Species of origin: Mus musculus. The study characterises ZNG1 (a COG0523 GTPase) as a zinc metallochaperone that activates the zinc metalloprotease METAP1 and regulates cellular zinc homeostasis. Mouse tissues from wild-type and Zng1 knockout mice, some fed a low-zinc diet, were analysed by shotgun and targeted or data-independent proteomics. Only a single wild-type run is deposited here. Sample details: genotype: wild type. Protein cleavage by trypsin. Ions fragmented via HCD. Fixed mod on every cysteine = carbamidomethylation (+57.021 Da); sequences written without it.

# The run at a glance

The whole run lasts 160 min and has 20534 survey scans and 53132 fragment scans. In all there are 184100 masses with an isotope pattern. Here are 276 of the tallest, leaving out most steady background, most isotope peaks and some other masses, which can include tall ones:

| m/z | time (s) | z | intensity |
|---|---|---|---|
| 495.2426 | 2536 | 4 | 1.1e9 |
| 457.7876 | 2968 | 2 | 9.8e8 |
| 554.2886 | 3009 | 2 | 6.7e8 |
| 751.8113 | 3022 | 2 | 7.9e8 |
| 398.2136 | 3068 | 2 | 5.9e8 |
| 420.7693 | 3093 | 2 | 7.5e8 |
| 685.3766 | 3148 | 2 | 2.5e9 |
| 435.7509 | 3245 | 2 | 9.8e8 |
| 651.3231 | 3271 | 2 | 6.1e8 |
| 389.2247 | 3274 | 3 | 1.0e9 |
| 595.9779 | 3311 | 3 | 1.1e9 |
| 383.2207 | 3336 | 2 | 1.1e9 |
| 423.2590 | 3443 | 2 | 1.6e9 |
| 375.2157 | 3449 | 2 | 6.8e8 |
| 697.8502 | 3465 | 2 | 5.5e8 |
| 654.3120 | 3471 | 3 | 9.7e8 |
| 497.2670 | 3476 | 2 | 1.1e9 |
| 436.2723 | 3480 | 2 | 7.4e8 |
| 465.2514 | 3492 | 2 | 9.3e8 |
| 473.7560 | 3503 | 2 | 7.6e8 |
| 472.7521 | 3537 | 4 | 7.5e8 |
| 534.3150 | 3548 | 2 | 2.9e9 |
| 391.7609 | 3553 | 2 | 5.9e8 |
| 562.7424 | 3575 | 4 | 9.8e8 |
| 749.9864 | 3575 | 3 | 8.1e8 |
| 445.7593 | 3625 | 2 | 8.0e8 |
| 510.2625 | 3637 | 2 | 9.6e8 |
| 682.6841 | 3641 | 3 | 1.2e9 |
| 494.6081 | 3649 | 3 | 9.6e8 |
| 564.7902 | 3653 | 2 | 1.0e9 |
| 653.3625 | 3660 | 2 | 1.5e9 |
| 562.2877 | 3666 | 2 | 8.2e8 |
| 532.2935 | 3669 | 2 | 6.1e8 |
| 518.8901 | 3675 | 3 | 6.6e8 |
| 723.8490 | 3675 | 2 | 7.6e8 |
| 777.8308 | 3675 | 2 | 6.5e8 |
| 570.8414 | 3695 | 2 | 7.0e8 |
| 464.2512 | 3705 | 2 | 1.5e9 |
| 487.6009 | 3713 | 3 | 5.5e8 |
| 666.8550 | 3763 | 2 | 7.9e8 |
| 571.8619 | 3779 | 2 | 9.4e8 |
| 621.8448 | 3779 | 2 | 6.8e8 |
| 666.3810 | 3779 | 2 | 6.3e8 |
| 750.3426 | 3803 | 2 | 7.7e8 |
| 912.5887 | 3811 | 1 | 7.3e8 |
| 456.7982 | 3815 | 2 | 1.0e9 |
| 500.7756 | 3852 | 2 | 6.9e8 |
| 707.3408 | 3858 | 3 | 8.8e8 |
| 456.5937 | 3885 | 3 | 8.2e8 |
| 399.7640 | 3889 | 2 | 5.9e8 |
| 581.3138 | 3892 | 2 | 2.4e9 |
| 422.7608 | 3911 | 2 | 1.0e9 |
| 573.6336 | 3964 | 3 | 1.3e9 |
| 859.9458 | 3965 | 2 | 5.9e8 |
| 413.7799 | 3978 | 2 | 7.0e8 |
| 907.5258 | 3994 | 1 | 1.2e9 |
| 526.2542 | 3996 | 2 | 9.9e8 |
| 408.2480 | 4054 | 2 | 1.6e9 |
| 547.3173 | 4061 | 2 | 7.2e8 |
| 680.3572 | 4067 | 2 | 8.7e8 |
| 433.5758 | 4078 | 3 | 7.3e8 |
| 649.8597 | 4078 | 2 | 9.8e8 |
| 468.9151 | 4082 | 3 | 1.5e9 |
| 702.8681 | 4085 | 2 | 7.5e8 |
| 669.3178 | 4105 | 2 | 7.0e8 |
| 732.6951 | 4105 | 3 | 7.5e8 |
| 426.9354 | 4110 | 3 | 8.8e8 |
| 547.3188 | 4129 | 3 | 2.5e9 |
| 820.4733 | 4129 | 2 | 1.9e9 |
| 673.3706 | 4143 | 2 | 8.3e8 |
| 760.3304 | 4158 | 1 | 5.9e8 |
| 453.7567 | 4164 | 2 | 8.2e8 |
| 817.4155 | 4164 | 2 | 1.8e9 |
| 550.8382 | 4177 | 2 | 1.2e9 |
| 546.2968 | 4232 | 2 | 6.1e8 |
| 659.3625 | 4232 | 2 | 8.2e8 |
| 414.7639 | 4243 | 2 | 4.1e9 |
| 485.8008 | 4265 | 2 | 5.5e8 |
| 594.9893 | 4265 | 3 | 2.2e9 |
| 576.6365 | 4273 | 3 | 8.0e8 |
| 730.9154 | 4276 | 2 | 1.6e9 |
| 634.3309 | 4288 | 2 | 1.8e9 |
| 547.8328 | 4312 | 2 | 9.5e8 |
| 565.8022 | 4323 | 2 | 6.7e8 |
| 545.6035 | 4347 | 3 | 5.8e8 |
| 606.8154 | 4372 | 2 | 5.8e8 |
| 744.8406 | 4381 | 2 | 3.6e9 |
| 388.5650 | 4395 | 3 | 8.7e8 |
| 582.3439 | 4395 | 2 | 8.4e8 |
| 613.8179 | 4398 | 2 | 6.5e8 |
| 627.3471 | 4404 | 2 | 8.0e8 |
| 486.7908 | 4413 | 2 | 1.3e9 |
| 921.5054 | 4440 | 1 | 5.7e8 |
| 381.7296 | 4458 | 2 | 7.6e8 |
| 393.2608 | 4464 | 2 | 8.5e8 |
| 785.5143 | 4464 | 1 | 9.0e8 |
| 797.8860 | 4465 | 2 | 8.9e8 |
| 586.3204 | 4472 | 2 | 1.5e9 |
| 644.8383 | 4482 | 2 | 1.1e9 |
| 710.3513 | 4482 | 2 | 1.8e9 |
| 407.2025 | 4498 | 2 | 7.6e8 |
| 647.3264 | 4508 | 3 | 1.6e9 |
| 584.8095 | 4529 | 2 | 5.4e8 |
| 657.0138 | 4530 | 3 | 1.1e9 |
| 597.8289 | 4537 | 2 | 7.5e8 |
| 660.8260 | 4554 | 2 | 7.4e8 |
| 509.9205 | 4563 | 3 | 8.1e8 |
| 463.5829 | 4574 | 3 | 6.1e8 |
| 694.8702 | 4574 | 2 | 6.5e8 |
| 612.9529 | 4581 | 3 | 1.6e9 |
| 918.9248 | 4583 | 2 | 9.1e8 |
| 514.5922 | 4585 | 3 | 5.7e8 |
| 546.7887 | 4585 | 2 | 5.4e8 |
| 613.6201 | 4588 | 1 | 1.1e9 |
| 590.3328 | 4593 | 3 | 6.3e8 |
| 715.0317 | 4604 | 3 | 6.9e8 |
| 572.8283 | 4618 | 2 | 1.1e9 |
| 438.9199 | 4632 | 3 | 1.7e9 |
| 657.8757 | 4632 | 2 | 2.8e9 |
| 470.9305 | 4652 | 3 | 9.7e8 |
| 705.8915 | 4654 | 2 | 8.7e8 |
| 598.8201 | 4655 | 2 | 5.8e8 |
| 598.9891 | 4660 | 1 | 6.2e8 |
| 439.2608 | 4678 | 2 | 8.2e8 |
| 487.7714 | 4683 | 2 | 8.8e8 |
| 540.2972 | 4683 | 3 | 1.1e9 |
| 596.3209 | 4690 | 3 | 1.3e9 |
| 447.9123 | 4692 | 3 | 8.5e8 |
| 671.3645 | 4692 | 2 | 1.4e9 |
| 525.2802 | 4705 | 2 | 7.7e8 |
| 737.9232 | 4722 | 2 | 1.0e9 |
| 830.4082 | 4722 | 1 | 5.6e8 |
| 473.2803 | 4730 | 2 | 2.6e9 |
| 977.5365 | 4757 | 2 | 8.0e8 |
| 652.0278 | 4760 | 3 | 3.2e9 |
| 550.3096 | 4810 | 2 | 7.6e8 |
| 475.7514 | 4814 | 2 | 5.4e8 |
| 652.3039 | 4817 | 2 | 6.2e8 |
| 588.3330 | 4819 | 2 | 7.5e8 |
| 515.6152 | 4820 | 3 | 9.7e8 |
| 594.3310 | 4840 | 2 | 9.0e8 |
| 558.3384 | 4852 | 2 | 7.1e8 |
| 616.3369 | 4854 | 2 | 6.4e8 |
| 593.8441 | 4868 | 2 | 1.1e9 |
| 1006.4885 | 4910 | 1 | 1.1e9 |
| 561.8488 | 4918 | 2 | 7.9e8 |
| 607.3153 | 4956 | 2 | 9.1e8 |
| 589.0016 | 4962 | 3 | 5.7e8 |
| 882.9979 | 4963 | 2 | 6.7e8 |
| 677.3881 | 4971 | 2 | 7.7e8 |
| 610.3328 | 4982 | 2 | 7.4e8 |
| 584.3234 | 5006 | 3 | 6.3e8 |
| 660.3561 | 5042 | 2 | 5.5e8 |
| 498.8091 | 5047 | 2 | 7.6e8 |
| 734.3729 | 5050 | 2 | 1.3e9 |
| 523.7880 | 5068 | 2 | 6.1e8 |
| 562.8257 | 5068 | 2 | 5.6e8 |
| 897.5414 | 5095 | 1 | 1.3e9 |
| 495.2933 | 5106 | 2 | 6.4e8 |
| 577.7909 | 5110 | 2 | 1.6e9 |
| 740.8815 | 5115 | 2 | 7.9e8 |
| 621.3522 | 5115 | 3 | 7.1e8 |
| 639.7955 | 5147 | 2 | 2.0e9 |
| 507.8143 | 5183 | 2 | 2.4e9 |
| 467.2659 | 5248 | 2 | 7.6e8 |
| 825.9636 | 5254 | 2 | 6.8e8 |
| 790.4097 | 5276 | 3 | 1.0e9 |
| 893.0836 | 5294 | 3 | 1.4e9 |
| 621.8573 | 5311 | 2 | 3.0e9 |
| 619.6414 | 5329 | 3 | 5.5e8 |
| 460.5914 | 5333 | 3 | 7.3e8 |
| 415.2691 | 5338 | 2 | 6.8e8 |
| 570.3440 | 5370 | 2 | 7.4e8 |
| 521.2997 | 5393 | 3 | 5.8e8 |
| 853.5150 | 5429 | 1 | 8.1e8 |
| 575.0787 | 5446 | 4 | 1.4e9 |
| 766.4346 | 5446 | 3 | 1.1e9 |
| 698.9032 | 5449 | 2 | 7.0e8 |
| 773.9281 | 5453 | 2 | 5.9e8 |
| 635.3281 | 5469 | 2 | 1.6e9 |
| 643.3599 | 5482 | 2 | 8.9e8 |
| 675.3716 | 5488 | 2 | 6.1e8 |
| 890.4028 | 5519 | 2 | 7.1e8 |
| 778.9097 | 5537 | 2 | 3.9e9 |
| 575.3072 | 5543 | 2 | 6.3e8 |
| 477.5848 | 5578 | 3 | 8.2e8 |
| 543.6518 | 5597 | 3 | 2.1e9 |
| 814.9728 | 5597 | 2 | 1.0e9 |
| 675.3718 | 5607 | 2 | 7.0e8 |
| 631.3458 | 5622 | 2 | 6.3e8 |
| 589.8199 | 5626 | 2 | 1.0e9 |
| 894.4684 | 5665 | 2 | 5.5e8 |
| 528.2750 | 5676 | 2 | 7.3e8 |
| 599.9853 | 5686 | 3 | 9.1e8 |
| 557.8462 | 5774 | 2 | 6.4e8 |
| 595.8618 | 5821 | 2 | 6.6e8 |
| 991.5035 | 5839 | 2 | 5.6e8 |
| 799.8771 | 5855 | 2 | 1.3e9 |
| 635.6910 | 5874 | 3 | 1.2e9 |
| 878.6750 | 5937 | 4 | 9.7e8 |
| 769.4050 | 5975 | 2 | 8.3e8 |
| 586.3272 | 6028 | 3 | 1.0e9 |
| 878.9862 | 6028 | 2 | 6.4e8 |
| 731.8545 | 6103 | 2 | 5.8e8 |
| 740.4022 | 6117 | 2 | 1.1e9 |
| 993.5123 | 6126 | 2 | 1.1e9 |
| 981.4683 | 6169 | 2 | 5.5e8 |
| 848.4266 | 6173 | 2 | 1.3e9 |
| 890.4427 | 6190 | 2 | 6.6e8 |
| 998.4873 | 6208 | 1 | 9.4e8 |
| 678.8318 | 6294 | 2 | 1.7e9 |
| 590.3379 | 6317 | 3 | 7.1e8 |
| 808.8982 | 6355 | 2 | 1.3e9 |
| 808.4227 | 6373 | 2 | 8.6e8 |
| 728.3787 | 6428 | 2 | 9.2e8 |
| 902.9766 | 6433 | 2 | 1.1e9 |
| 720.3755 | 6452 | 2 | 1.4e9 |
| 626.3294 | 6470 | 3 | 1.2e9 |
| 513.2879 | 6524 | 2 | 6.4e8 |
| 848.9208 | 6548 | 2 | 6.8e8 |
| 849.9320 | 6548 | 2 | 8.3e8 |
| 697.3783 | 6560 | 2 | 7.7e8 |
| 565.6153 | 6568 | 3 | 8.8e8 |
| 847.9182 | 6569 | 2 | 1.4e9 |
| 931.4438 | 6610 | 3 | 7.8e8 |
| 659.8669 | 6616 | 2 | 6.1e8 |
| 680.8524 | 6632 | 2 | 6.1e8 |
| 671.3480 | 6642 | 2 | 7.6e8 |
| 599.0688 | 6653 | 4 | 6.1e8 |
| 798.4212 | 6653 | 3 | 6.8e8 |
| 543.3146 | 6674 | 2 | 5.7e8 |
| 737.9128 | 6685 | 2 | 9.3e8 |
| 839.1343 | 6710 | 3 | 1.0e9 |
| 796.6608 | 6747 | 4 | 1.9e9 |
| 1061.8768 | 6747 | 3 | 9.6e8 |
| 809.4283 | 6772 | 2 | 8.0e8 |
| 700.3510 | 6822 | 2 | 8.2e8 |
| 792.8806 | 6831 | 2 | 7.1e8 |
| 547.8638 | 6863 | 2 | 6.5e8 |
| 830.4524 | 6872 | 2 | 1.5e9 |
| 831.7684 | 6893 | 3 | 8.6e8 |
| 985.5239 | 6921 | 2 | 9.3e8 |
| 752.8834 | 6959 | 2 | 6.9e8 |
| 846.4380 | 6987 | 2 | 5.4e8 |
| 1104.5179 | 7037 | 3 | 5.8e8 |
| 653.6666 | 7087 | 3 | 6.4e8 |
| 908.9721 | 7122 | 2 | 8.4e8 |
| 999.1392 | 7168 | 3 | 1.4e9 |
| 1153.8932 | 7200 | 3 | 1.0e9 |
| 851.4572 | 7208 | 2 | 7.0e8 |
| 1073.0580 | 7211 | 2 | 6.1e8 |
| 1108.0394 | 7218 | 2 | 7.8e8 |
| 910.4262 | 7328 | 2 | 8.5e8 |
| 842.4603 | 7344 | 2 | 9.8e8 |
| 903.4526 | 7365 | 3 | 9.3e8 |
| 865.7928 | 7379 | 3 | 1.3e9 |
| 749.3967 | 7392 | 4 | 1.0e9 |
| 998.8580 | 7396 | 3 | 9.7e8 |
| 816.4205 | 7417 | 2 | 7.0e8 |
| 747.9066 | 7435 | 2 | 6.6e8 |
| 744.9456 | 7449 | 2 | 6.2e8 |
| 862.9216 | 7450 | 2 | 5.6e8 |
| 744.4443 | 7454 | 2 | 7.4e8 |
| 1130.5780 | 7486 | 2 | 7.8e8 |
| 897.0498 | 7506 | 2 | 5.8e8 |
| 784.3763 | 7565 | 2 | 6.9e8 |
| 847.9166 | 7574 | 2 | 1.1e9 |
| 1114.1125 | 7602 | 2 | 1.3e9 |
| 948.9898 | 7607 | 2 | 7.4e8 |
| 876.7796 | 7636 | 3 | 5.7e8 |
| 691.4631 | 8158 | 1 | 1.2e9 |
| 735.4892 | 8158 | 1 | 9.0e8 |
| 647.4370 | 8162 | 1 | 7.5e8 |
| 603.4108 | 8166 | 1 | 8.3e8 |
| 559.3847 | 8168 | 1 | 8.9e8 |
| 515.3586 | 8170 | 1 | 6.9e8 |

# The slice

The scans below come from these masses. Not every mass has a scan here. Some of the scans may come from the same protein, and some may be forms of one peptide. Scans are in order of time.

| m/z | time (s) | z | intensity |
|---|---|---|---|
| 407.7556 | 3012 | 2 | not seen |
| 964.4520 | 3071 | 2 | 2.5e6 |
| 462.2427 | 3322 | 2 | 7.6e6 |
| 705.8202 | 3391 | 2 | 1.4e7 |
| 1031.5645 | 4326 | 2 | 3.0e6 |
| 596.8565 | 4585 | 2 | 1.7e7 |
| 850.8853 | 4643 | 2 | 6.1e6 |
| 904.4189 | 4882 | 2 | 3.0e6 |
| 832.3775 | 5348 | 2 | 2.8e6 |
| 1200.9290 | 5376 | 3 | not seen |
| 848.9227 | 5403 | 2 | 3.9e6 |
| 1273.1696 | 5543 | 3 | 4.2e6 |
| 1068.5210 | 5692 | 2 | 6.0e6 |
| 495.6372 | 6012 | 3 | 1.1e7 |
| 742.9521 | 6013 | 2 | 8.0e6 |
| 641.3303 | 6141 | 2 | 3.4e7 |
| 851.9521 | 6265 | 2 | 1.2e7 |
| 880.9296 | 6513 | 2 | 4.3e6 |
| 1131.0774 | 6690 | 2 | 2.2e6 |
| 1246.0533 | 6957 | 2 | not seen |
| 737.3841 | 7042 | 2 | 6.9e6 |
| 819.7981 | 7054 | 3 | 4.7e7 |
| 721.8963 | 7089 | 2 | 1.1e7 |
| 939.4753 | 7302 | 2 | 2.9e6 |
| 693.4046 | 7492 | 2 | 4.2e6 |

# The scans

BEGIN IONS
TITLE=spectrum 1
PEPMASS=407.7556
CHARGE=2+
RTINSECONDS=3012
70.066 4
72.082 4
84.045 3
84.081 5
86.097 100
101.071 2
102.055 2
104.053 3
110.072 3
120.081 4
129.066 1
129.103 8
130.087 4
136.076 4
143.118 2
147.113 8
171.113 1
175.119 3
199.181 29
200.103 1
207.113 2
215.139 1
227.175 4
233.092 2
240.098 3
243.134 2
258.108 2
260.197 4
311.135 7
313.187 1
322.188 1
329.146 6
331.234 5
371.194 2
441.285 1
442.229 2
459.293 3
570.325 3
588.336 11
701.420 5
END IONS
Leading candidate: LLEQALK
Conf.: 0.99
Runners-up: none
Matched peaks:
imm L/I 86.097
a2 199.181
y5 588.336
y1 147.113
y1-H2O 129.103
int(EQA-H2O) 311.135
int(EQA) 329.146
imm K-NH3 84.081
y3 331.234
y6 701.420
b2 227.175
y2 260.197
y1-NH3 130.087
y5-H2O 570.325
int(EQ-H2O) 240.098
imm E-H2O 84.045
y4 459.293
imm Q 101.071
int(LEQA) 442.229
int(EQ) 258.108
int(LE) 243.134
int(LEQ) 371.194
imm E 102.055
int(LE-CO) 215.139
int(QAL) 313.187
y4-H2O 441.285
int(QA) 200.103

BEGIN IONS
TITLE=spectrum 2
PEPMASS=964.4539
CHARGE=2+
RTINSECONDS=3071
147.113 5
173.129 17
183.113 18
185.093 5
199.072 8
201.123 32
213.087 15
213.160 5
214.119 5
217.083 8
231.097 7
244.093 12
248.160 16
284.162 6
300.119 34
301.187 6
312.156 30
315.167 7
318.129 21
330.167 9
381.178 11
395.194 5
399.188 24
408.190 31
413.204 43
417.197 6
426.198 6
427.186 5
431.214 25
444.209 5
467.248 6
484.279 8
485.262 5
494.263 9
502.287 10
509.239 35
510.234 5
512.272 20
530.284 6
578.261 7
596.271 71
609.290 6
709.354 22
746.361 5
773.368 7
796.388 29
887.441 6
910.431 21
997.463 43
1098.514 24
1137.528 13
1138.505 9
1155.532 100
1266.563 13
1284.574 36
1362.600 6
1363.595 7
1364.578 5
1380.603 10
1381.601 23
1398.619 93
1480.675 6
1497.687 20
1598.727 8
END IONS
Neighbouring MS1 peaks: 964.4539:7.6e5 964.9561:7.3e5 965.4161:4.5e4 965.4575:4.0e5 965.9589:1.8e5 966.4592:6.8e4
Leading candidate: LSETVNEGTSNSLSTCTK
Conf.: 0.99
Runners-up: none
Matched peaks:
y11 1155.532
y13 1398.619
y5 596.271
b4-H2O 413.204
y9 997.463
y12 1284.574
y4 509.239
int(SET-H2O) 300.119
b2 201.123
y3 408.190
b3-H2O 312.156
y7 796.388
b4 431.214
y10 1098.514
y13-NH3 1381.601
y6 709.354
int(SET) 318.129
y8 910.431
y14 1497.687
b5-H2O 512.272
b2-H2O 183.113
a2 173.129
y2 248.160
int(ET-H2O) 213.087
y12-H2O 1266.563
y11-H2O 1137.528
int(NE) 244.093
a5 502.287
y13-H2O 1380.603
b3 330.167
y11-NH3 1138.505
y15 1598.727
int(SE) 217.083
int(SE-H2O) 199.072
b7 773.368
int(ET) 231.097
int(TVN) 315.167
int(SETV) 417.197
b5 530.284
y1 147.113
int(VN) 214.119
int(ETVN) 444.209

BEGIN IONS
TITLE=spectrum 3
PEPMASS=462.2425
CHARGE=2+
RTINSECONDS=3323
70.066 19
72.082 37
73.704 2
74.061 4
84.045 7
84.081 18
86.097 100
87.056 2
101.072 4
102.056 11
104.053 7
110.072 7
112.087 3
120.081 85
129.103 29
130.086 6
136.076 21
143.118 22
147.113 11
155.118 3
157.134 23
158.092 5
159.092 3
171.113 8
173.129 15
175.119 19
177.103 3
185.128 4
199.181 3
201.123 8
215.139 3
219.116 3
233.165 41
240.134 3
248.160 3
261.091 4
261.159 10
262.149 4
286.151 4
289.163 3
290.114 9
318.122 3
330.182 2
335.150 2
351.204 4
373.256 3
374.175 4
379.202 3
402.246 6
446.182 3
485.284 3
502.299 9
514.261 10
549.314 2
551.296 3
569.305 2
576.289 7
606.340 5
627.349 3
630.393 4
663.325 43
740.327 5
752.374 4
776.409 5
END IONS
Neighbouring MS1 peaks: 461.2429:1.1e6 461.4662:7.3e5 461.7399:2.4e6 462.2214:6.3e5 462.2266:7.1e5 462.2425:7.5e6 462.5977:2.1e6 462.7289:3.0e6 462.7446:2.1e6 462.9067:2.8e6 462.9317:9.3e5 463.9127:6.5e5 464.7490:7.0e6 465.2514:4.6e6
Leading candidate: FLSIQCR
Conf.: 0.99
Runners-up: none
Matched peaks:
imm L/I 86.097
imm F 120.081
y5 663.325
a2 233.165
y1 175.119
int(LS-CO) 173.129
b2 261.159
int(LS) 201.123
y4 576.289
imm Q-NH3 84.045
y6 776.409
y1-NH3 158.092
imm Q 101.072
y3-NH3 446.182
y2-NH3 318.122
imm R-NH3 112.087
y2 335.150
b3-H2O 330.182
Further peaks fit a co-eluting peptide: RIEDLEKEVVR (3+, m/z 462.60): y3 373.256, y4 502.299, b4 514.261, b5 627.349, y5 630.393

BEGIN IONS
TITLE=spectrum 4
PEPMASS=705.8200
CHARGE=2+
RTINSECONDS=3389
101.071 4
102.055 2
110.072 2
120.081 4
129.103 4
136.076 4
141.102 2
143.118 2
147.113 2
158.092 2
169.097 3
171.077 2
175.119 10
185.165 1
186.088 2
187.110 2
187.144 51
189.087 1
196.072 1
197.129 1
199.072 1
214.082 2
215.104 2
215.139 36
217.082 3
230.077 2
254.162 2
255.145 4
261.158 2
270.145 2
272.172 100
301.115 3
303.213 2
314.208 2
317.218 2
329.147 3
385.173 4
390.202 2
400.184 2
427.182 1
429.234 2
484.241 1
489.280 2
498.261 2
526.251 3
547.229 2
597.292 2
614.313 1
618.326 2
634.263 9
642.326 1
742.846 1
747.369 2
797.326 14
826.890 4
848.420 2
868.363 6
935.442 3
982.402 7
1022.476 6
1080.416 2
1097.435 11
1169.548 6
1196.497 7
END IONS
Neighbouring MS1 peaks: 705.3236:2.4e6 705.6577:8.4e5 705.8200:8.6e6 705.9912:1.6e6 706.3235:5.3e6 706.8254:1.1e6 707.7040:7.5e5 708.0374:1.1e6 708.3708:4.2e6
Leading candidate: TLVDNAYSCDPR
Conf.: 0.99
Runners-up: none
Matched peaks:
y2 272.172
a2 187.144
b2 215.139
y6 797.326
y9 1097.435
y1 175.119
y5 634.263
y8 982.402
y10 1196.497
y7 868.363
y2-NH3 255.145
imm Y 136.076
int(VDN) 329.147
int(DNA) 301.115
b5-NH3 526.251
b3 314.208
int(VD) 215.104
int(VD-CO) 187.110
int(NA) 186.088
y2-H2O 254.162
y1-NH3 158.092
b4 429.234
int(DN) 230.077
b6-NH3 597.292
y4 547.229
y9-NH3 1080.416
int(VDNA) 400.184
b2-H2O 197.129
b6 614.313
Further peaks fit a co-eluting peptide: GSSETPATDVFSSTEEGEKR (3+, m/z 705.32): y2 303.213, y4 489.280, y6 747.369, y8 935.442, y9 1022.476, y10 1169.548

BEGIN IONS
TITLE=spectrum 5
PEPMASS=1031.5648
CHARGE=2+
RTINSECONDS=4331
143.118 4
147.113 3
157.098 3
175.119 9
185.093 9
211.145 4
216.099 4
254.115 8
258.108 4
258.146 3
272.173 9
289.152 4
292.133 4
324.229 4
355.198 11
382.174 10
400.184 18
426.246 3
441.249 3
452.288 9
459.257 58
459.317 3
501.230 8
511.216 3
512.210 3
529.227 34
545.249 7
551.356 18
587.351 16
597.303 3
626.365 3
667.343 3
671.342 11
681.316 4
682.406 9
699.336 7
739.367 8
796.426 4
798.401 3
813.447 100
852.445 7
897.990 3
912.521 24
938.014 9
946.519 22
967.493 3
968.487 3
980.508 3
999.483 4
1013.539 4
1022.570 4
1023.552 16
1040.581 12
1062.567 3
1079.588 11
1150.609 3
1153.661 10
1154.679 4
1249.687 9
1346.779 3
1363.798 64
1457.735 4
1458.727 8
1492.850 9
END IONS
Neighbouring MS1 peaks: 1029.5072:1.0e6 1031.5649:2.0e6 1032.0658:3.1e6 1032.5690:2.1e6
Leading candidate: GLPSSQEPLLQVPEKPSQK
Conf.: 0.99
Runners-up: none
Matched peaks:
y7 813.447
y12 1363.798
y4 459.257
int(PSSQE) 529.227
y8 912.521
y17(2+) 946.519
int(PLLQV) 551.356
int(PSSQ) 400.184
y9-NH3 1023.552
y5 587.351
y9 1040.581
b4 355.198
a7 671.342
y10 1153.661
y13 1492.850
int(PLLQ) 452.288
int(PS) 185.093
b12 1249.687
y17-NH3(2+) 938.014
y12(2+) 682.406
b14-NH3 1458.727
b7 699.336
y7-NH3 796.426
a2 143.118
int(SQ) 216.099
b7-H2O 681.316
b10 1022.570
b14-H2O 1457.735
int(PLL) 324.229
int(LP) 211.145
int(QE) 258.108
y1 147.113
y2-NH3 258.146
int(PEKPSQ) 667.343
y12-NH3 1346.779
y4-H2O 441.249
b11 1150.609
y16(2+) 897.990
int(PS-CO) 157.098

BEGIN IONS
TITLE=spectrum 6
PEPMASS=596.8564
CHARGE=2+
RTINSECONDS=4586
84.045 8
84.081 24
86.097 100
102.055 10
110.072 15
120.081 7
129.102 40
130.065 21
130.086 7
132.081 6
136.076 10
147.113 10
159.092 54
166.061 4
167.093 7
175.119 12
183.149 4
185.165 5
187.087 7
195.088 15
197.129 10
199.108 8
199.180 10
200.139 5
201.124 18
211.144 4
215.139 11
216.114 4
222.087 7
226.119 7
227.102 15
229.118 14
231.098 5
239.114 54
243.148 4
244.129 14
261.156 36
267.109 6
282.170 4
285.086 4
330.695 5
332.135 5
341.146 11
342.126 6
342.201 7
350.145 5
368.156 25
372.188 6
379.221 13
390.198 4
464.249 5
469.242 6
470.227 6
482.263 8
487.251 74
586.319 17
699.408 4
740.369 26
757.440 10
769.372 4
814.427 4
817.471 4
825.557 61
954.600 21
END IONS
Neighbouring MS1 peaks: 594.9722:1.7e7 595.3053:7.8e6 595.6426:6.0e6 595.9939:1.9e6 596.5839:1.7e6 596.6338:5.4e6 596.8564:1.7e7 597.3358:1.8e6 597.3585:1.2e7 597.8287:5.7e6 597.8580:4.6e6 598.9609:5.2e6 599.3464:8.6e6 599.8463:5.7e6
Leading candidate: THEPLTLLLR
Conf.: 0.90
Runners-up: none
Matched peaks:
imm L/I 86.097
y7 825.557
b2 239.114
b3 368.156
y8 954.600
imm H 110.072
y1 175.119
imm E 102.055
imm E-H2O 84.045
b3-H2O 350.145
Further peaks fit a co-eluting peptide: ELKETEGWDIVPENK (3+, m/z 596.30): y1 147.113, y2 261.156, y3 390.198, y4 487.251, y5 586.319, y6 699.408, y7 814.427

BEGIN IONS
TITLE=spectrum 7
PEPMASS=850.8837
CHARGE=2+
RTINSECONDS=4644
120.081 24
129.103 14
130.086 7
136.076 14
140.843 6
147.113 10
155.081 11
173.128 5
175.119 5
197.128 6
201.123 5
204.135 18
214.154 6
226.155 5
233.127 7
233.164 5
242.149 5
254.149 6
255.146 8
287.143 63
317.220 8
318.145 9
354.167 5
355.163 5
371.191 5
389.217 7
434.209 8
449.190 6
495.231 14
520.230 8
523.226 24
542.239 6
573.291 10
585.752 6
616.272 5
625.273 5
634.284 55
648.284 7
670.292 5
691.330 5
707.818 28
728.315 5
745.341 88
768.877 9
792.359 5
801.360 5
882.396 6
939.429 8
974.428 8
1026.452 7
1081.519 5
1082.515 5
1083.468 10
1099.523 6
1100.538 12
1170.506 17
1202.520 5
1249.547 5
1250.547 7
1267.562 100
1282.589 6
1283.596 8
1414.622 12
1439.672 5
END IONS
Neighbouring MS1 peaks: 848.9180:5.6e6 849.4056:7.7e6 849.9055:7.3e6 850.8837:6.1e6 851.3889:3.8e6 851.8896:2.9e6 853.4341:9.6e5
Leading candidate: (ac)-MIFPSGSGHPGAAGGCR
Conf.: 0.99
Runners-up: none
Matched peaks:
y14 1267.562
y8 745.341
b2 287.143
y14(2+) 634.284
y15(2+) 707.818
imm F 120.081
int(PSGSGH) 523.226
y13 1170.506
y15 1414.622
int(PG) 155.081
y12 1083.468
b3 434.209
y5 520.230
y10 939.429
y14-NH3 1250.547
y7 648.284
y11 1026.452
y4 449.190
y12(2+) 542.239
y9 882.396
y13(2+) 585.752
y14-H2O 1249.547
y1 175.119
b8-H2O 801.360
y14-H2O(2+) 625.273
y8-NH3 728.315

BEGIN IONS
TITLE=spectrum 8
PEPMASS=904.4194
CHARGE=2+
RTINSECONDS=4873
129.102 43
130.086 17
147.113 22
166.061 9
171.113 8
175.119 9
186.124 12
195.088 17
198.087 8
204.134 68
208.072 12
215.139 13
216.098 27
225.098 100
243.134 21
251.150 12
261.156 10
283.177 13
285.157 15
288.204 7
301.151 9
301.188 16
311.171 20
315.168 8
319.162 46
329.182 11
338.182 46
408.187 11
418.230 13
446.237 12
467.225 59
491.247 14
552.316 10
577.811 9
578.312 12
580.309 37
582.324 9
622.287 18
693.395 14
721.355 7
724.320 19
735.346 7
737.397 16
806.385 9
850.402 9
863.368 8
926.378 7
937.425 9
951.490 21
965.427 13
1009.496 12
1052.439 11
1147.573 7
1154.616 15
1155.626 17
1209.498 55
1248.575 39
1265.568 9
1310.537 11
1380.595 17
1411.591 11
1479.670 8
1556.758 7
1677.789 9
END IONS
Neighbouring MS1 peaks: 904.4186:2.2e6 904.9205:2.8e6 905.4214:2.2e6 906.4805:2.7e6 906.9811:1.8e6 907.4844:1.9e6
Leading candidate: AGSLVDSNVDEVMTENK
Conf.: 0.90
Runners-up: none
Matched peaks:
y1-H2O 129.102
b3 216.098
y1 147.113
b4-H2O 311.171
y5 622.287
y1-NH3 130.086
y12 1380.595
a4 301.188
y4 491.247
y8 965.427
b4 329.182
y2 261.156
y7 850.402
y11 1265.568
b3-H2O 198.087
y13 1479.670
y6 721.355

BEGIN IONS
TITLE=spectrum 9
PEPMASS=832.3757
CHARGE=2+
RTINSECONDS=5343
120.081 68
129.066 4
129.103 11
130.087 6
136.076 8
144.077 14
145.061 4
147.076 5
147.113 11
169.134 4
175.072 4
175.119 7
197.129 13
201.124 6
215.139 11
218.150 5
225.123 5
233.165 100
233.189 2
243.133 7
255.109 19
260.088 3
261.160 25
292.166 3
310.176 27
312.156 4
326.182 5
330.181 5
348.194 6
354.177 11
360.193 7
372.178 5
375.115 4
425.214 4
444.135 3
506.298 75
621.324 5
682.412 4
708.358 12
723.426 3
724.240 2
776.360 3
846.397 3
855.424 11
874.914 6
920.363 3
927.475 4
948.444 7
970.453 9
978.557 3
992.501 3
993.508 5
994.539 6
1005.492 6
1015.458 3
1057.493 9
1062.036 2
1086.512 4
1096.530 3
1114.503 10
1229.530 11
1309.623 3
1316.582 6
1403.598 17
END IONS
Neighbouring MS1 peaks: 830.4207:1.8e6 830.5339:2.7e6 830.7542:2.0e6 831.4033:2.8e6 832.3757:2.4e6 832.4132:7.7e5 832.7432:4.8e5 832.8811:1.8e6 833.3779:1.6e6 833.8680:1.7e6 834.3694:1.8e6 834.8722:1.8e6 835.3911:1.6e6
Leading candidate: FISSN(deam)GSDFSDPVYK
Conf.: 0.99
Runners-up: none
Matched peaks:
a2 233.165
y4 506.298
imm F 120.081
y2 310.176
b2 261.160
y13 1403.598
int(PV) 197.129
y6 708.358
y7 855.424
y11 1229.530
y1-H2O 129.103
y1 147.113
y10 1114.503
y9 1057.493
y8 970.453
imm Y 136.076
int(PVY) 360.193
b3 348.194
y1-NH3 130.087
int(IS) 201.124
int(SS-CO) 147.076
b3-H2O 330.181
y5 621.324
int(N(deam)GSD) 375.115
int(DPV) 312.156
int(GS) 145.061
int(SS) 175.072
int(PV-CO) 169.134
y2-H2O 292.166
int(SN(deam)G) 260.088

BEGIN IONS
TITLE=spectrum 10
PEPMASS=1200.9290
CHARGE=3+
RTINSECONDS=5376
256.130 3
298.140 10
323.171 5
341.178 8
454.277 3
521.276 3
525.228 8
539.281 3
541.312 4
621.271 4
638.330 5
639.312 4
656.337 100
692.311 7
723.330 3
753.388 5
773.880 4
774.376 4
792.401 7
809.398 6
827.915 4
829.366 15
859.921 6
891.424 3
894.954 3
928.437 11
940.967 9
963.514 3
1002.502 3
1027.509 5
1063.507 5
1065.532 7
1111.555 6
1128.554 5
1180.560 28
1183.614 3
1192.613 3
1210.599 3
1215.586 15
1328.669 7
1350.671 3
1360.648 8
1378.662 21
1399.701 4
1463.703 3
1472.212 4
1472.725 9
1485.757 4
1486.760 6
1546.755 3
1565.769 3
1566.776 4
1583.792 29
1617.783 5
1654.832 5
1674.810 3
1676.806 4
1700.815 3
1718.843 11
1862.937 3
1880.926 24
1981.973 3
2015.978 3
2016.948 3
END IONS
Leading candidate: RSPLSDPPSQDPTPAATPEAPSAISTVVHATDEEK as its M+2 isotope
Conf.: 0.99
Runners-up: none
Matched peaks:
b6 656.337
y15 1583.792
b11 1180.560
y18 1880.926
b13 1378.662
y11 1215.586
y7 829.366
y8 928.437
b17 1718.843
int(PEA) 298.140
y18(2+) 940.967
y29(2+) 13C 1472.725
int(PPSQD) 525.228
b13-H2O 1360.648
y15(2+) 792.401
y6 692.311
y12 1328.669
b10 1065.532
b16(2+) 809.398
b17(2+) 859.921
y10 1128.554
b16 1617.783
y16 1654.832
y9 1027.509
b6-H2O 638.330
b7 753.388
y16(2+) 827.915
b12(2+) 639.312
y5 621.271
y29(2+) 1472.212
b15(2+) 13C 774.376
b5 541.312
y15-NH3 1566.776
y13 1399.701
b15(2+) 773.880
a13 1350.671
b17-H2O 1700.815
y15-H2O 1565.769
y29-NH3(2+) 1463.703
y19 1981.973
int(APS) 256.130
b20 2015.978
b15 1546.755
int(PTPAAT) 539.281
b4 454.277

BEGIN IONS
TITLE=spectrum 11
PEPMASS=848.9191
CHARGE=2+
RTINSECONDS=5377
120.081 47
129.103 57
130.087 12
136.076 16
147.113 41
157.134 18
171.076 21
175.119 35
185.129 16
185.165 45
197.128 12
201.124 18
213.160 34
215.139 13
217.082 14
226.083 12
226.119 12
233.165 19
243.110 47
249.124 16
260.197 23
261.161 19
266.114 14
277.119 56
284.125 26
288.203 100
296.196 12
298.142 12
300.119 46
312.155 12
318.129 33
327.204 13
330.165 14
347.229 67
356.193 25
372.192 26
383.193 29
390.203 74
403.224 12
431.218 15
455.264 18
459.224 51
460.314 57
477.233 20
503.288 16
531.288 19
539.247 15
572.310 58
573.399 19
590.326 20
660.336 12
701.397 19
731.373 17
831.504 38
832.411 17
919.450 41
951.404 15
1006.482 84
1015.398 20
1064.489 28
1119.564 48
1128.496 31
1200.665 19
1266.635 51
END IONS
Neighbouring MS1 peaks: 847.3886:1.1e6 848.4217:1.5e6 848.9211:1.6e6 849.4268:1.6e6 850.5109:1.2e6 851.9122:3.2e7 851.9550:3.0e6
Leading candidate: TSEIFLSSTAEGADLR
Conf.: 0.90
Runners-up: none
Matched peaks:
y2 288.203
y10 1006.482
int(EIF) 390.203
y12 1266.635
y11 1119.564
imm F 120.081
b3-H2O 300.119
y9 919.450
y1 175.119
b3 318.129
int(EIF-H2O) 372.192
b2-H2O 171.076
int(SEIF) 477.233
y5 531.288
y8 832.411
y7 731.373
int(EIFL) 503.288
b4 431.218
int(SEI) 330.165
int(SEI-H2O) 312.155
y6 660.336
y3 403.224

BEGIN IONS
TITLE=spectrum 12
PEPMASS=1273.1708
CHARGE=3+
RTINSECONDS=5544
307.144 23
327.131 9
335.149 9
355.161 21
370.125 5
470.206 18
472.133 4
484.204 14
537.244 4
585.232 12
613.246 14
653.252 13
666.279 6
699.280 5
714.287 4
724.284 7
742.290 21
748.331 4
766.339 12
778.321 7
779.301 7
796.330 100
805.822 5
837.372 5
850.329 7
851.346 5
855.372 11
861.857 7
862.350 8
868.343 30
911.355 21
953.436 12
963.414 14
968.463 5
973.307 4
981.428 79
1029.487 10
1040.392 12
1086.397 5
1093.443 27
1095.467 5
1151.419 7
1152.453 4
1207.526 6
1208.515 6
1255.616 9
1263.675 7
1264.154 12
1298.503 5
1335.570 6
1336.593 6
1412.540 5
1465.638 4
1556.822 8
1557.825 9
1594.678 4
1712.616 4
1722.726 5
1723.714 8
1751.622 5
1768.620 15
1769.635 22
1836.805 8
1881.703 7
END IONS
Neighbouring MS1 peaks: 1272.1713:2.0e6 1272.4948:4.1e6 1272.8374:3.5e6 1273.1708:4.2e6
Leading candidate: ETPSLGPYSPCVLCTCN(deam)GHSETCDPETGVCDCR as its M+1 isotope
Conf.: 0.60
Runners-up: another sequence or form [0.40]
Matched peaks:
y9 1093.443
b10 1029.487
y2 335.149
y7-NH3 850.329

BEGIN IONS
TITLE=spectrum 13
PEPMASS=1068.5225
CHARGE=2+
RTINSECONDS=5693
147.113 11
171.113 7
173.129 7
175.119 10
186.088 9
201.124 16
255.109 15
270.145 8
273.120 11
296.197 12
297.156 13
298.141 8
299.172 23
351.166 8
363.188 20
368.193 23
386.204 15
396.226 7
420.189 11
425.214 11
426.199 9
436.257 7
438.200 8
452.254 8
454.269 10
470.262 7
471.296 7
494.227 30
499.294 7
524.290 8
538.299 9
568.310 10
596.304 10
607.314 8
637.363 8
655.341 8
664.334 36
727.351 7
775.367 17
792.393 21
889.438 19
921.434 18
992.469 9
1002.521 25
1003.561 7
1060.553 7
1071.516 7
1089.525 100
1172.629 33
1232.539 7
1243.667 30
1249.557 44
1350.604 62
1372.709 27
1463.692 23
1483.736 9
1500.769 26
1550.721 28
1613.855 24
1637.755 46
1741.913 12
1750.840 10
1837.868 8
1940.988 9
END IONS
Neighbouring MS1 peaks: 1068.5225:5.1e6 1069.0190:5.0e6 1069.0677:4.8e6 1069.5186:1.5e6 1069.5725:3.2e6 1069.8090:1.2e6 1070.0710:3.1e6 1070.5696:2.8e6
Leading candidate: IGQSLSSLTCPAEQGIMSEK
Conf.: 0.99
Runners-up: none
Matched peaks:
y10 1089.525
y12 1350.604
y15 1637.755
y11 1249.557
y6 664.334
y4 494.227
y14 1550.721
b4-H2O 368.193
b3 299.172
y13 1463.692
y7 792.393
y3 363.188
y8 921.434
y7-NH3 775.367
int(SL) 201.124
b4 386.204
int(GQS-H2O) 255.109
int(GQS) 273.120
y1 147.113
b6-H2O 568.310
y16 1750.840
int(PAEQGI) 596.304
int(PAEQ) 426.199
y9 992.469
int(GQ) 186.088
y5 607.314
int(PAE) 298.141
b7-H2O 655.341
y17 1837.868
y10-H2O 1071.516
y11-NH3 1232.539
int(SL-CO) 173.129
b2 171.113

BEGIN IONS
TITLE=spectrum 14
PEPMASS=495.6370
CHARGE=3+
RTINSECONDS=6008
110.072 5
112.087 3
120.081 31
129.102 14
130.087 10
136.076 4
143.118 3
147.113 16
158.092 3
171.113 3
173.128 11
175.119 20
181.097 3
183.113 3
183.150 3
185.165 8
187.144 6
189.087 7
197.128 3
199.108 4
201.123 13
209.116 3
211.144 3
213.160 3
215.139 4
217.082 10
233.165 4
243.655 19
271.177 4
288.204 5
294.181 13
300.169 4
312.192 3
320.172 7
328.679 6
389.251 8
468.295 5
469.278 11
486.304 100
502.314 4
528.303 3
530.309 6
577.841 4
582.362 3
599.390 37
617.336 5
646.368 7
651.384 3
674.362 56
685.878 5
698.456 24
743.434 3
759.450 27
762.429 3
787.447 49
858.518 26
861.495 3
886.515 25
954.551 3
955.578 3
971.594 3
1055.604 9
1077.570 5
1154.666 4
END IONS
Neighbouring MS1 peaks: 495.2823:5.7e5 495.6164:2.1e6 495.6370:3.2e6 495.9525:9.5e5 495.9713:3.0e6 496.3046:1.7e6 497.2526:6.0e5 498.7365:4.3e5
Leading candidate: RYPLSGLVLPTLR
Conf.: 0.99
Runners-up: none
Matched peaks:
y4 486.304
b6 674.362
b7 787.447
y5 599.390
a7 759.450
a8 858.518
b8 886.515
y6 698.456
y1 175.119
y4(2+) 243.655
int(LPT-H2O) 294.181
int(LS) 201.123
int(LS-CO) 173.128
y4-NH3 469.278
y3 389.251
int(LV-CO) 185.165
a6 646.368
b2 320.172
int(TL-CO) 187.144
b6-H2O(2+) 328.679
b4 530.309
y4-H2O 468.295
y2 288.204
b5 617.336
y2-NH3 271.177
b5-H2O(2+) 300.169
int(TL) 215.139
int(PT) 199.108
imm Y 136.076
a4 502.314
int(LS-H2O) 183.113
int(GL-CO) 143.118
int(PT-H2O) 181.097
int(GL) 171.113
int(PL-CO) 183.150
imm R-NH3 112.087
int(PL) 211.144
y1-NH3 158.092
int(LV) 213.160
int(TL-H2O) 197.128
b3(2+) 209.116
y5-NH3 582.362
int(LPT) 312.192

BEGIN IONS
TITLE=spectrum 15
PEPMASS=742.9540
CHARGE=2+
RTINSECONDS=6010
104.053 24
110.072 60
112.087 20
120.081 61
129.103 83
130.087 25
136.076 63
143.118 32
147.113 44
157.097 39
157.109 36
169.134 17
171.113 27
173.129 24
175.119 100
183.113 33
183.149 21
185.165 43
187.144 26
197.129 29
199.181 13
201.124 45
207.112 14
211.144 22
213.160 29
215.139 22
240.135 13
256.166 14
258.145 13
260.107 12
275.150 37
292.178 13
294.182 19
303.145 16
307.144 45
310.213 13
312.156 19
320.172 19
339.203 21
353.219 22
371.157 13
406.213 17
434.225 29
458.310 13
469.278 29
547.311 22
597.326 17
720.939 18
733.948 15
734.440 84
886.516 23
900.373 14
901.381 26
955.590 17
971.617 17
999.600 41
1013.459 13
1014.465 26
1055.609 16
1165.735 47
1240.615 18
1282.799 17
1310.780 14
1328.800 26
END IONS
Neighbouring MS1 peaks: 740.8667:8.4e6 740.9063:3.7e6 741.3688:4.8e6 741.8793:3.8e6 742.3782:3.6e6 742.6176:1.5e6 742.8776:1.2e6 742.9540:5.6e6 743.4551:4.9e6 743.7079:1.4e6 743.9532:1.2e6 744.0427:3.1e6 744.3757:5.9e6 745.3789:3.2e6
The same neutral mass as scan 14, in a different charge state and at about the same time. Shared peaks include scan 14's b2, b8 and y1.
Leading candidate: RYPLSGLVLPTLR
Conf.: 0.99
Runners-up: none
Matched peaks:
y1 175.119
precursor-NH3(2+) 734.440
imm Y 136.076
y11 1165.735
b9 999.600
y1-H2O 157.109
y4-NH3 469.278
y12 1328.800
b8 886.516
imm R-NH3 112.087
b2 320.172
y9 955.590
b2-NH3 303.145
precursor-H2O(2+) 733.948
b12 1310.780
int(LSG) 258.145
a2 292.178
int(LSG-H2O) 240.135
int(VLP) 310.213
Further peaks fit a co-eluting peptide: GVVTLLSDYEVCK (2+, m/z 741.88): y1 147.113, b2 157.097, b3 256.166, y2 307.144, y3 406.213, y7 900.373, y8 1013.459

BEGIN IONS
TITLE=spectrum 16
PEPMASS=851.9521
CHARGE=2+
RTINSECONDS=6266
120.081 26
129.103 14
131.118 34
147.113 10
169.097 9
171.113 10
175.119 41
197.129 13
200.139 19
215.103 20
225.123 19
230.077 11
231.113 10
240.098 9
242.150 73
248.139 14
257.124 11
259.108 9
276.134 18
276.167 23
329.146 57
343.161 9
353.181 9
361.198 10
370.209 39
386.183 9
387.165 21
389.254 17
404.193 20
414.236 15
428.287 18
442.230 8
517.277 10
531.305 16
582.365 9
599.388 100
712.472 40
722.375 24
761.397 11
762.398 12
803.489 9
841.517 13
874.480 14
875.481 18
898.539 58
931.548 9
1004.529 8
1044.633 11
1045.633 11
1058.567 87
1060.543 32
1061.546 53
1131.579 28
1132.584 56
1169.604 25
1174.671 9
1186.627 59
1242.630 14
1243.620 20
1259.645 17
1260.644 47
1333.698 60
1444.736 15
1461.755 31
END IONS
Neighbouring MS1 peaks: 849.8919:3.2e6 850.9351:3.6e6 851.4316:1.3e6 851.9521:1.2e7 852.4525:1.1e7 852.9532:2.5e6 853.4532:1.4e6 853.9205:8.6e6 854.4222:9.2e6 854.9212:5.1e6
Leading candidate: LQQFQCGELPLLTR
Conf.: 0.99
Runners-up: none
Matched peaks:
y5 599.388
y9 1058.567
b2 242.150
y11 1333.698
y10 1186.627
y8 898.539
y1 175.119
y6 712.472
b3 370.209
y12 1461.755
imm F 120.081
y10-NH3 1169.604
y12-H2O(2+) 722.375
y2 276.167
int(QQF) 404.193
b2-NH3 225.123
int(QF) 276.134
y3 389.254
y12-NH3 1444.736
int(QF-CO) 248.139
y7 841.517
int(QQ) 257.124
b4 517.277
b3-NH3 353.181
y5-NH3 582.365
Further peaks fit a co-eluting peptide: VDNIQAGELTEGIWR (2+, m/z 850.93): b2 215.103, b3 329.146, y2 361.198, b4 442.230, y4 531.305, y6 761.397, y7 874.480, y9 1060.543, y10 1131.579, y11 1259.645

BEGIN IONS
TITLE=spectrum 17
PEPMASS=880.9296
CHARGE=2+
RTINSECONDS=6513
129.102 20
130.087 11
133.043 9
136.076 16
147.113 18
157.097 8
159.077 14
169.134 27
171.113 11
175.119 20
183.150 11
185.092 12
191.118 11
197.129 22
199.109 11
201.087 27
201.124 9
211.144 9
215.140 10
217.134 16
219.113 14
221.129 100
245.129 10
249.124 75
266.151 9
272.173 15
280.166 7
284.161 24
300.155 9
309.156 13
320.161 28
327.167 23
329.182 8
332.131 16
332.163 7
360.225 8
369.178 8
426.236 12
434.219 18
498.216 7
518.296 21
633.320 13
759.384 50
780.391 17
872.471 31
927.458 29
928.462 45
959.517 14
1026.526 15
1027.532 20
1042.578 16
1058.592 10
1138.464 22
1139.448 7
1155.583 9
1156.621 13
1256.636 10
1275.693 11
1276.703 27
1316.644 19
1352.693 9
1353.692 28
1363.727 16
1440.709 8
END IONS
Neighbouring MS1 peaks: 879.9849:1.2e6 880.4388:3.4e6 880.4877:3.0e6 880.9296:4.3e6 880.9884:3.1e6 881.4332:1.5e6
Leading candidate: AEMICNGILPIDQMR
Conf.: 0.99
Runners-up: none
Matched peaks:
y6 759.384
y7 872.471
b2 201.087
y1 175.119
y11 1316.644
y3 434.219
y9 1042.578
b3 332.131
y10 1156.621
imm C(cam) 133.043

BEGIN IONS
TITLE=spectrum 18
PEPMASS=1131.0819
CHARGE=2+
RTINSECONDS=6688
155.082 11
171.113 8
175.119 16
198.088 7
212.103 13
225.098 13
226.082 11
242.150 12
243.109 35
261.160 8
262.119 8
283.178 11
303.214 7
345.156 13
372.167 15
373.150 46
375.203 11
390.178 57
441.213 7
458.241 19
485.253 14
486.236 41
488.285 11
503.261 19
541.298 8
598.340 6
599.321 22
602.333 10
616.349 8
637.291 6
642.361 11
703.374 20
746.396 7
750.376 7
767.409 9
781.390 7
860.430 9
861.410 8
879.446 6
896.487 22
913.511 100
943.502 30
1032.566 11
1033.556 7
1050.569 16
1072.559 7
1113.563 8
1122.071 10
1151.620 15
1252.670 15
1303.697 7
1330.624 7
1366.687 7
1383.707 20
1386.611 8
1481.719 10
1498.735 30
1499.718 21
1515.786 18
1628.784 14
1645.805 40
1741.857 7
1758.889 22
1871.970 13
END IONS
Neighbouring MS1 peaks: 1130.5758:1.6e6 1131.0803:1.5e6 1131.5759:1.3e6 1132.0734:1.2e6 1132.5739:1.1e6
Leading candidate: QNFLLFDMTTHPLTNNNIK
Conf.: 0.90
Runners-up: none
Matched peaks:
y8 913.511
b3 390.178
b3-NH3 373.150
b4-NH3 486.236
y14 1645.805
b2 243.109
y13 1498.735
y8-NH3 896.487
b5-NH3 599.321
y15 1758.889
y12 1383.707
y6 703.374
b4 503.261
y9 1050.569
b3-H2O 372.167
y11 1252.670
y10 1151.620
b4-H2O 485.253
y14-NH3 1628.784
b2-H2O 225.098
y16 1871.970
b2-NH3 226.082
y4 488.285
int(NFL) 375.203
y9-H2O 1032.566
y5 602.333
y13-NH3 1481.719
precursor-H2O(2+) 1122.071
b7-H2O 860.430
int(FL) 261.160
int(NF) 262.119
b5 616.349
b7-NH3 861.410
y15-NH3 1741.857
b11-H2O 1330.624
y12-NH3 1366.687
b5-H2O 598.340

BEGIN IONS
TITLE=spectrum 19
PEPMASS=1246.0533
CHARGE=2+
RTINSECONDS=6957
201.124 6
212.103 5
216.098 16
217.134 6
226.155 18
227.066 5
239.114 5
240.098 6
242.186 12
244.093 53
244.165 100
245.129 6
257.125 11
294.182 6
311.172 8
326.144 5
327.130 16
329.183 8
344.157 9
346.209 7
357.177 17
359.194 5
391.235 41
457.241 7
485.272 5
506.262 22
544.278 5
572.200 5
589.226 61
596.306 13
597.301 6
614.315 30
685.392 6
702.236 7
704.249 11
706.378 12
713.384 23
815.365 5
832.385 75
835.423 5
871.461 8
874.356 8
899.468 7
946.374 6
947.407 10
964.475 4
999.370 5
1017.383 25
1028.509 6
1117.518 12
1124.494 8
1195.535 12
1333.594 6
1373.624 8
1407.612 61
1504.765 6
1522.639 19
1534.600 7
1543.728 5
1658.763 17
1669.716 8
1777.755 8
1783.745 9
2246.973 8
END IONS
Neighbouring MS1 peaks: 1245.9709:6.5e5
Leading candidate: LSQQSYNFDPDACEESLDPFK as its M+1 isotope
Conf.: 0.90
Runners-up: none
Matched peaks:
y12 1407.612
y3 391.235
y4 506.262
y13 1522.639
y10 1195.535
y6 706.378
y15 1783.745
int(SQQ) 344.157
y9 1124.494
b3-H2O 311.172
y14 1669.716
b3 329.183
int(PDACEE) 702.236
b4 457.241
y2 294.182
b2 201.124
y7 835.423
b5 544.278
int(SQQ-H2O) 326.144

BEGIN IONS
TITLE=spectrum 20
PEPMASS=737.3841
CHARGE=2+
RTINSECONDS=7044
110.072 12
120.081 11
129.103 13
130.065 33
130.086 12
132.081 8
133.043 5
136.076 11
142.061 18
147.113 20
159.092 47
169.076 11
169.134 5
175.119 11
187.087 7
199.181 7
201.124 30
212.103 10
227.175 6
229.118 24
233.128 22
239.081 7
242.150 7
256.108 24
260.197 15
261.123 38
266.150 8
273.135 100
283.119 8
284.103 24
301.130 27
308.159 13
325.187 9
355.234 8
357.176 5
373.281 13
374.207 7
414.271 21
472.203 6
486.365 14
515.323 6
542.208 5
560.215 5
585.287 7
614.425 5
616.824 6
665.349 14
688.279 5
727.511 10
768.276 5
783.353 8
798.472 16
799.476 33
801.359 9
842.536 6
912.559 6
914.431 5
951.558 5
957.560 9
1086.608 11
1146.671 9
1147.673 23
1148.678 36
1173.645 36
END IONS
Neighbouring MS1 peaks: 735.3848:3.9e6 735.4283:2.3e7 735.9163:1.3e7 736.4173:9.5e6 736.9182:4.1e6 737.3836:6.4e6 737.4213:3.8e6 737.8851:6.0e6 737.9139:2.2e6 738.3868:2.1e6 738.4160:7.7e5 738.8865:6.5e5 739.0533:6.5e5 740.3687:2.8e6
Leading candidate: NWSEDDLQLLIK
Conf.: 0.99
Runners-up: none
Matched peaks:
a2 273.135
imm W 159.092
y10 1173.645
b2 301.130
b2-NH3 284.103
y1 147.113
y2 260.197
y4 486.365
y3 373.281
y1-H2O 129.103
y1-NH3 130.086
y9 1086.608
y6 727.511
y8 957.560
b2-H2O 283.119
int(LQL) 355.234
y7 842.536
int(DDLQ) 472.203
int(DLQ) 357.176
y5 614.425

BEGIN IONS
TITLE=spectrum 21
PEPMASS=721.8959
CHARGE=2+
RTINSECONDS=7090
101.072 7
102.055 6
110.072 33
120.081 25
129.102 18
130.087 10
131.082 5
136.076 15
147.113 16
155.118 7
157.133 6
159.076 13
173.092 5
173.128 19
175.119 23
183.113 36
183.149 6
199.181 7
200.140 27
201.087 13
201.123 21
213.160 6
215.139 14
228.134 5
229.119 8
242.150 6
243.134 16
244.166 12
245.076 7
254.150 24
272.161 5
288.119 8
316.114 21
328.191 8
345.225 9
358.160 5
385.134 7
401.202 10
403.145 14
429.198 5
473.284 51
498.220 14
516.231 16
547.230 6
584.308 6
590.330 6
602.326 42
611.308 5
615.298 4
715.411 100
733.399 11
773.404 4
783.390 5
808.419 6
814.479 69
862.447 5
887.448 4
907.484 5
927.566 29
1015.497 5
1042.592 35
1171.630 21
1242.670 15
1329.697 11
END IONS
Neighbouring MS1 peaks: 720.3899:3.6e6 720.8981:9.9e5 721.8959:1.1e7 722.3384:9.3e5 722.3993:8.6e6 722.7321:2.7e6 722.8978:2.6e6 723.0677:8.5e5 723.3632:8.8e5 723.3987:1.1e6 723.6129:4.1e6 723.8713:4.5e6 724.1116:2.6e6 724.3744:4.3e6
Leading candidate: LSAEDLVLEGAGLR
Conf.: 0.99
Runners-up: none
Matched peaks:
y7 715.411
y8 814.479
y5 473.284
y6 602.326
b2-H2O 183.113
y10 1042.592
y9 927.566
b3-H2O 254.150
y1 175.119
y11 1171.630
b2 201.123
int(AED) 316.114
a2 173.128
b5 516.231
int(LE) 243.134
y12 1242.670
int(SAED) 403.145
b5-H2O 498.220
int(SA) 159.076
int(AE) 201.087
a3 244.166
y13 1329.697
b4 401.202
y3 345.225
int(SAE) 288.119
int(DL) 229.119
int(ED) 245.076
int(AGL) 242.150
int(LV) 213.160
imm E 102.055
int(AE-CO) 173.092
int(EDL) 358.160
int(AEDL) 429.198
int(SA-CO) 131.082
b3 272.161
b6-H2O 611.308
Further peaks fit a co-eluting peptide: TLHVEEVVPSVIEPSFGLGR (3+, m/z 722.40): b2 215.139, y7 733.399, b7 808.419, y8 862.447, b8 907.484

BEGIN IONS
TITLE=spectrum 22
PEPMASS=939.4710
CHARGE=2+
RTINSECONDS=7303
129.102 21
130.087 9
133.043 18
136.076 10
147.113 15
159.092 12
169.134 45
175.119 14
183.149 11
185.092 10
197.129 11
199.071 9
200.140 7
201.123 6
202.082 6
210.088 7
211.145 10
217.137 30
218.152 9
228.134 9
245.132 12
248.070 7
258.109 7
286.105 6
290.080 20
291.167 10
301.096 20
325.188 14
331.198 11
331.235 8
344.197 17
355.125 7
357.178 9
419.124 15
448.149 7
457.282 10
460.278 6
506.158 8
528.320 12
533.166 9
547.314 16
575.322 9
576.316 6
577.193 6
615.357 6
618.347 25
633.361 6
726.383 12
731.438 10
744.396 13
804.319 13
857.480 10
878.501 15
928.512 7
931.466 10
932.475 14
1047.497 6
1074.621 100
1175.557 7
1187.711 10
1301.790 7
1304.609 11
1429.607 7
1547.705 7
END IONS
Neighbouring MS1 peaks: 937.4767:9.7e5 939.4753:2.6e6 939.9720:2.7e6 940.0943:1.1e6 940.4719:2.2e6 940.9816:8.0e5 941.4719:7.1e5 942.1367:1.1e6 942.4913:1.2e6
Leading candidate: ASCEENLPVFIASELAK
Conf.: 0.99
Runners-up: none
Matched peaks:
y10 1074.621
y6 618.347
y1-H2O 129.102
b3-H2O 301.096
imm C(cam) 133.043
int(PVF) 344.197
y5 547.314
y8 878.501
y1 147.113
int(CEE) 419.124
int(NLP) 325.188
b7 804.319
int(PVFIA) 528.320
int(LPVF) 457.282
y11 1187.711
y7 731.438
y2 218.152
int(CEEN) 533.166
y1-NH3 130.087
int(ENL) 357.178
int(SCEE) 506.158
y3 331.235
b4 448.149
b14 1547.705
y2-H2O 200.140
b5 577.193
y2-NH3 201.123
y4 460.278

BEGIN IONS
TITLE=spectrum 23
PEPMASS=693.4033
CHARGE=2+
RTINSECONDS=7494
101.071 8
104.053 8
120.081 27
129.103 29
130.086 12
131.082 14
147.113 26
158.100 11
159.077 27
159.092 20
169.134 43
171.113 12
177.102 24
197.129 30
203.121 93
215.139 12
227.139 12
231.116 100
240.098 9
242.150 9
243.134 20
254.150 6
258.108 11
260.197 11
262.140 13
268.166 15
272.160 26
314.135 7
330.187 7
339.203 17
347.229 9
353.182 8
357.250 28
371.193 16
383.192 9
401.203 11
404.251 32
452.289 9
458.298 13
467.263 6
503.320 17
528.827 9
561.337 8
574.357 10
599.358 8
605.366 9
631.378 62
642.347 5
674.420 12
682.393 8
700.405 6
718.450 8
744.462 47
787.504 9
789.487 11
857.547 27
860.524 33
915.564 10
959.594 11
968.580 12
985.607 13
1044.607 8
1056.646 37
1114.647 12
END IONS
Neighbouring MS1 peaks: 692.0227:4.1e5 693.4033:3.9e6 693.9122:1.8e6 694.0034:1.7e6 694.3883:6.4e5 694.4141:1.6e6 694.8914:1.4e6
Leading candidate: SALEQLLGAVGSLK
Conf.: 0.99
Runners-up: none
Matched peaks:
y7 631.378
y8 744.462
y4 404.251
y1-H2O 129.103
b2 159.077
y9 857.547
b3 272.160
y1 147.113
y5 503.320
int(LEQ) 371.193
a2 131.082
y10 985.607
y10-NH3 968.580
y1-NH3 130.086
y11 1114.647
y2 260.197
b4 401.203
y6 574.357
int(LGA) 242.150
b4-H2O 383.192
y3 347.229
y12-H2O(2+) 605.366
int(LEQ-H2O) 353.182
imm Q 101.071
b3-H2O 254.150
b6 642.347

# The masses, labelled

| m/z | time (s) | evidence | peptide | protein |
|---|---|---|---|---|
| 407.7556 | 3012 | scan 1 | LLEQALK | Dnajc2 |
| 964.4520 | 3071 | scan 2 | LSETVNEGTSNSLSTCTK | Ankrd17 |
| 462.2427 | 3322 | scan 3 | FLSIQCR | Eri1 |
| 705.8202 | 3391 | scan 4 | TLVDNAYSCDPR | Dnajc2 |
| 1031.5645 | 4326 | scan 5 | GLPSSQEPLLQVPEKPSQK | Tacc2 |
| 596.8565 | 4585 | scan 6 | THEPLTLLLR | Ctc1 |
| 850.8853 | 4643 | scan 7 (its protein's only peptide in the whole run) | (ac)-MIFPSGSGHPGAAGGCR | Rbms1 (rests on one peptide) |
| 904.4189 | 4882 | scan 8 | AGSLVDSNVDEVMTENK | Cenpf |
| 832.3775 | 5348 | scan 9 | FISSN(deam)GSDFSDPVYK | Eri1 |
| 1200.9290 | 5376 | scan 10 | RSPLSDPPSQDPTPAATPEAPSAISTVVHATDEEK as its M+2 isotope | Tacc2 |
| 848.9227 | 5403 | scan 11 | TSEIFLSSTAEGADLR | a variant or close relative of Ankrd17 |
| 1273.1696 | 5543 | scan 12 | ETPSLGPYSPCVLCTCN(deam)GHSETCDPETGVCDCR as its M+1 isotope (uncertain) | Lamc1, if the peptide is right |
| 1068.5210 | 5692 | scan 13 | IGQSLSSLTCPAEQGIMSEK | Macf1 |
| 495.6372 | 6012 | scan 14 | RYPLSGLVLPTLR | Agps |
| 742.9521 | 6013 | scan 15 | RYPLSGLVLPTLR | Agps |
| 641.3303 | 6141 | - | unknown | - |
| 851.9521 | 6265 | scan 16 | LQQFQCGELPLLTR | Ctc1 |
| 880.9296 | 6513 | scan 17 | AEMICNGILPIDQMR | Lsg1 |
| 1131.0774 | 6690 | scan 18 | QNFLLFDMTTHPLTNNNIK | Golph3 |
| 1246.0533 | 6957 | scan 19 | LSQQSYNFDPDACEESLDPFK as its M+1 isotope | Tacc2 |
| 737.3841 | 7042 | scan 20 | NWSEDDLQLLIK | Dnajc2 |
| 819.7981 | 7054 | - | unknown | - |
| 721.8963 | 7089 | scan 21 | LSAEDLVLEGAGLR | Lamc1 |
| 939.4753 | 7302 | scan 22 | ASCEENLPVFIASELAK | Macf1 |
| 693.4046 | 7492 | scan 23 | SALEQLLGAVGSLK | Tmem176b |

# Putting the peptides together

- Scans 1, 4 and 20: 3 peptides of DnaJ homolog subfamily C member 2 (Dnajc2, P54103). These scans cover residues 268-279, 453-464 and 561-567 of its 621 residues.
- Scans 2 and 11: 2 peptides of Ankyrin repeat domain-containing protein 17 (Ankrd17, Q99NH0) or of its close relatives.
- Scans 3 and 9: 2 peptides of 3'-5' exoribonuclease 1 (Eri1, Q7TMF2). These scans cover residues 49-63 and 234-240 of its 345 residues.
- Scans 5, 10 and 19: 3 peptides of Transforming acidic coiled-coil-containing protein 2 (Tacc2, Q9JJG0). These scans cover residues 555-575, 641-675 and 800-818 of its 1149 residues.
- Scans 6 and 16: 2 peptides of CST complex subunit CTC1 (Ctc1, Q5SUQ9). These scans cover residues 1129-1138 and 1171-1184 of its 1212 residues.
- Scans 13 and 22: 2 peptides of Microtubule-actin cross-linking factor 1, isoforms 6/7 (Macf1, Q69ZZ9). These scans cover residues 603-619 and 1329-1348 of its 3305 residues.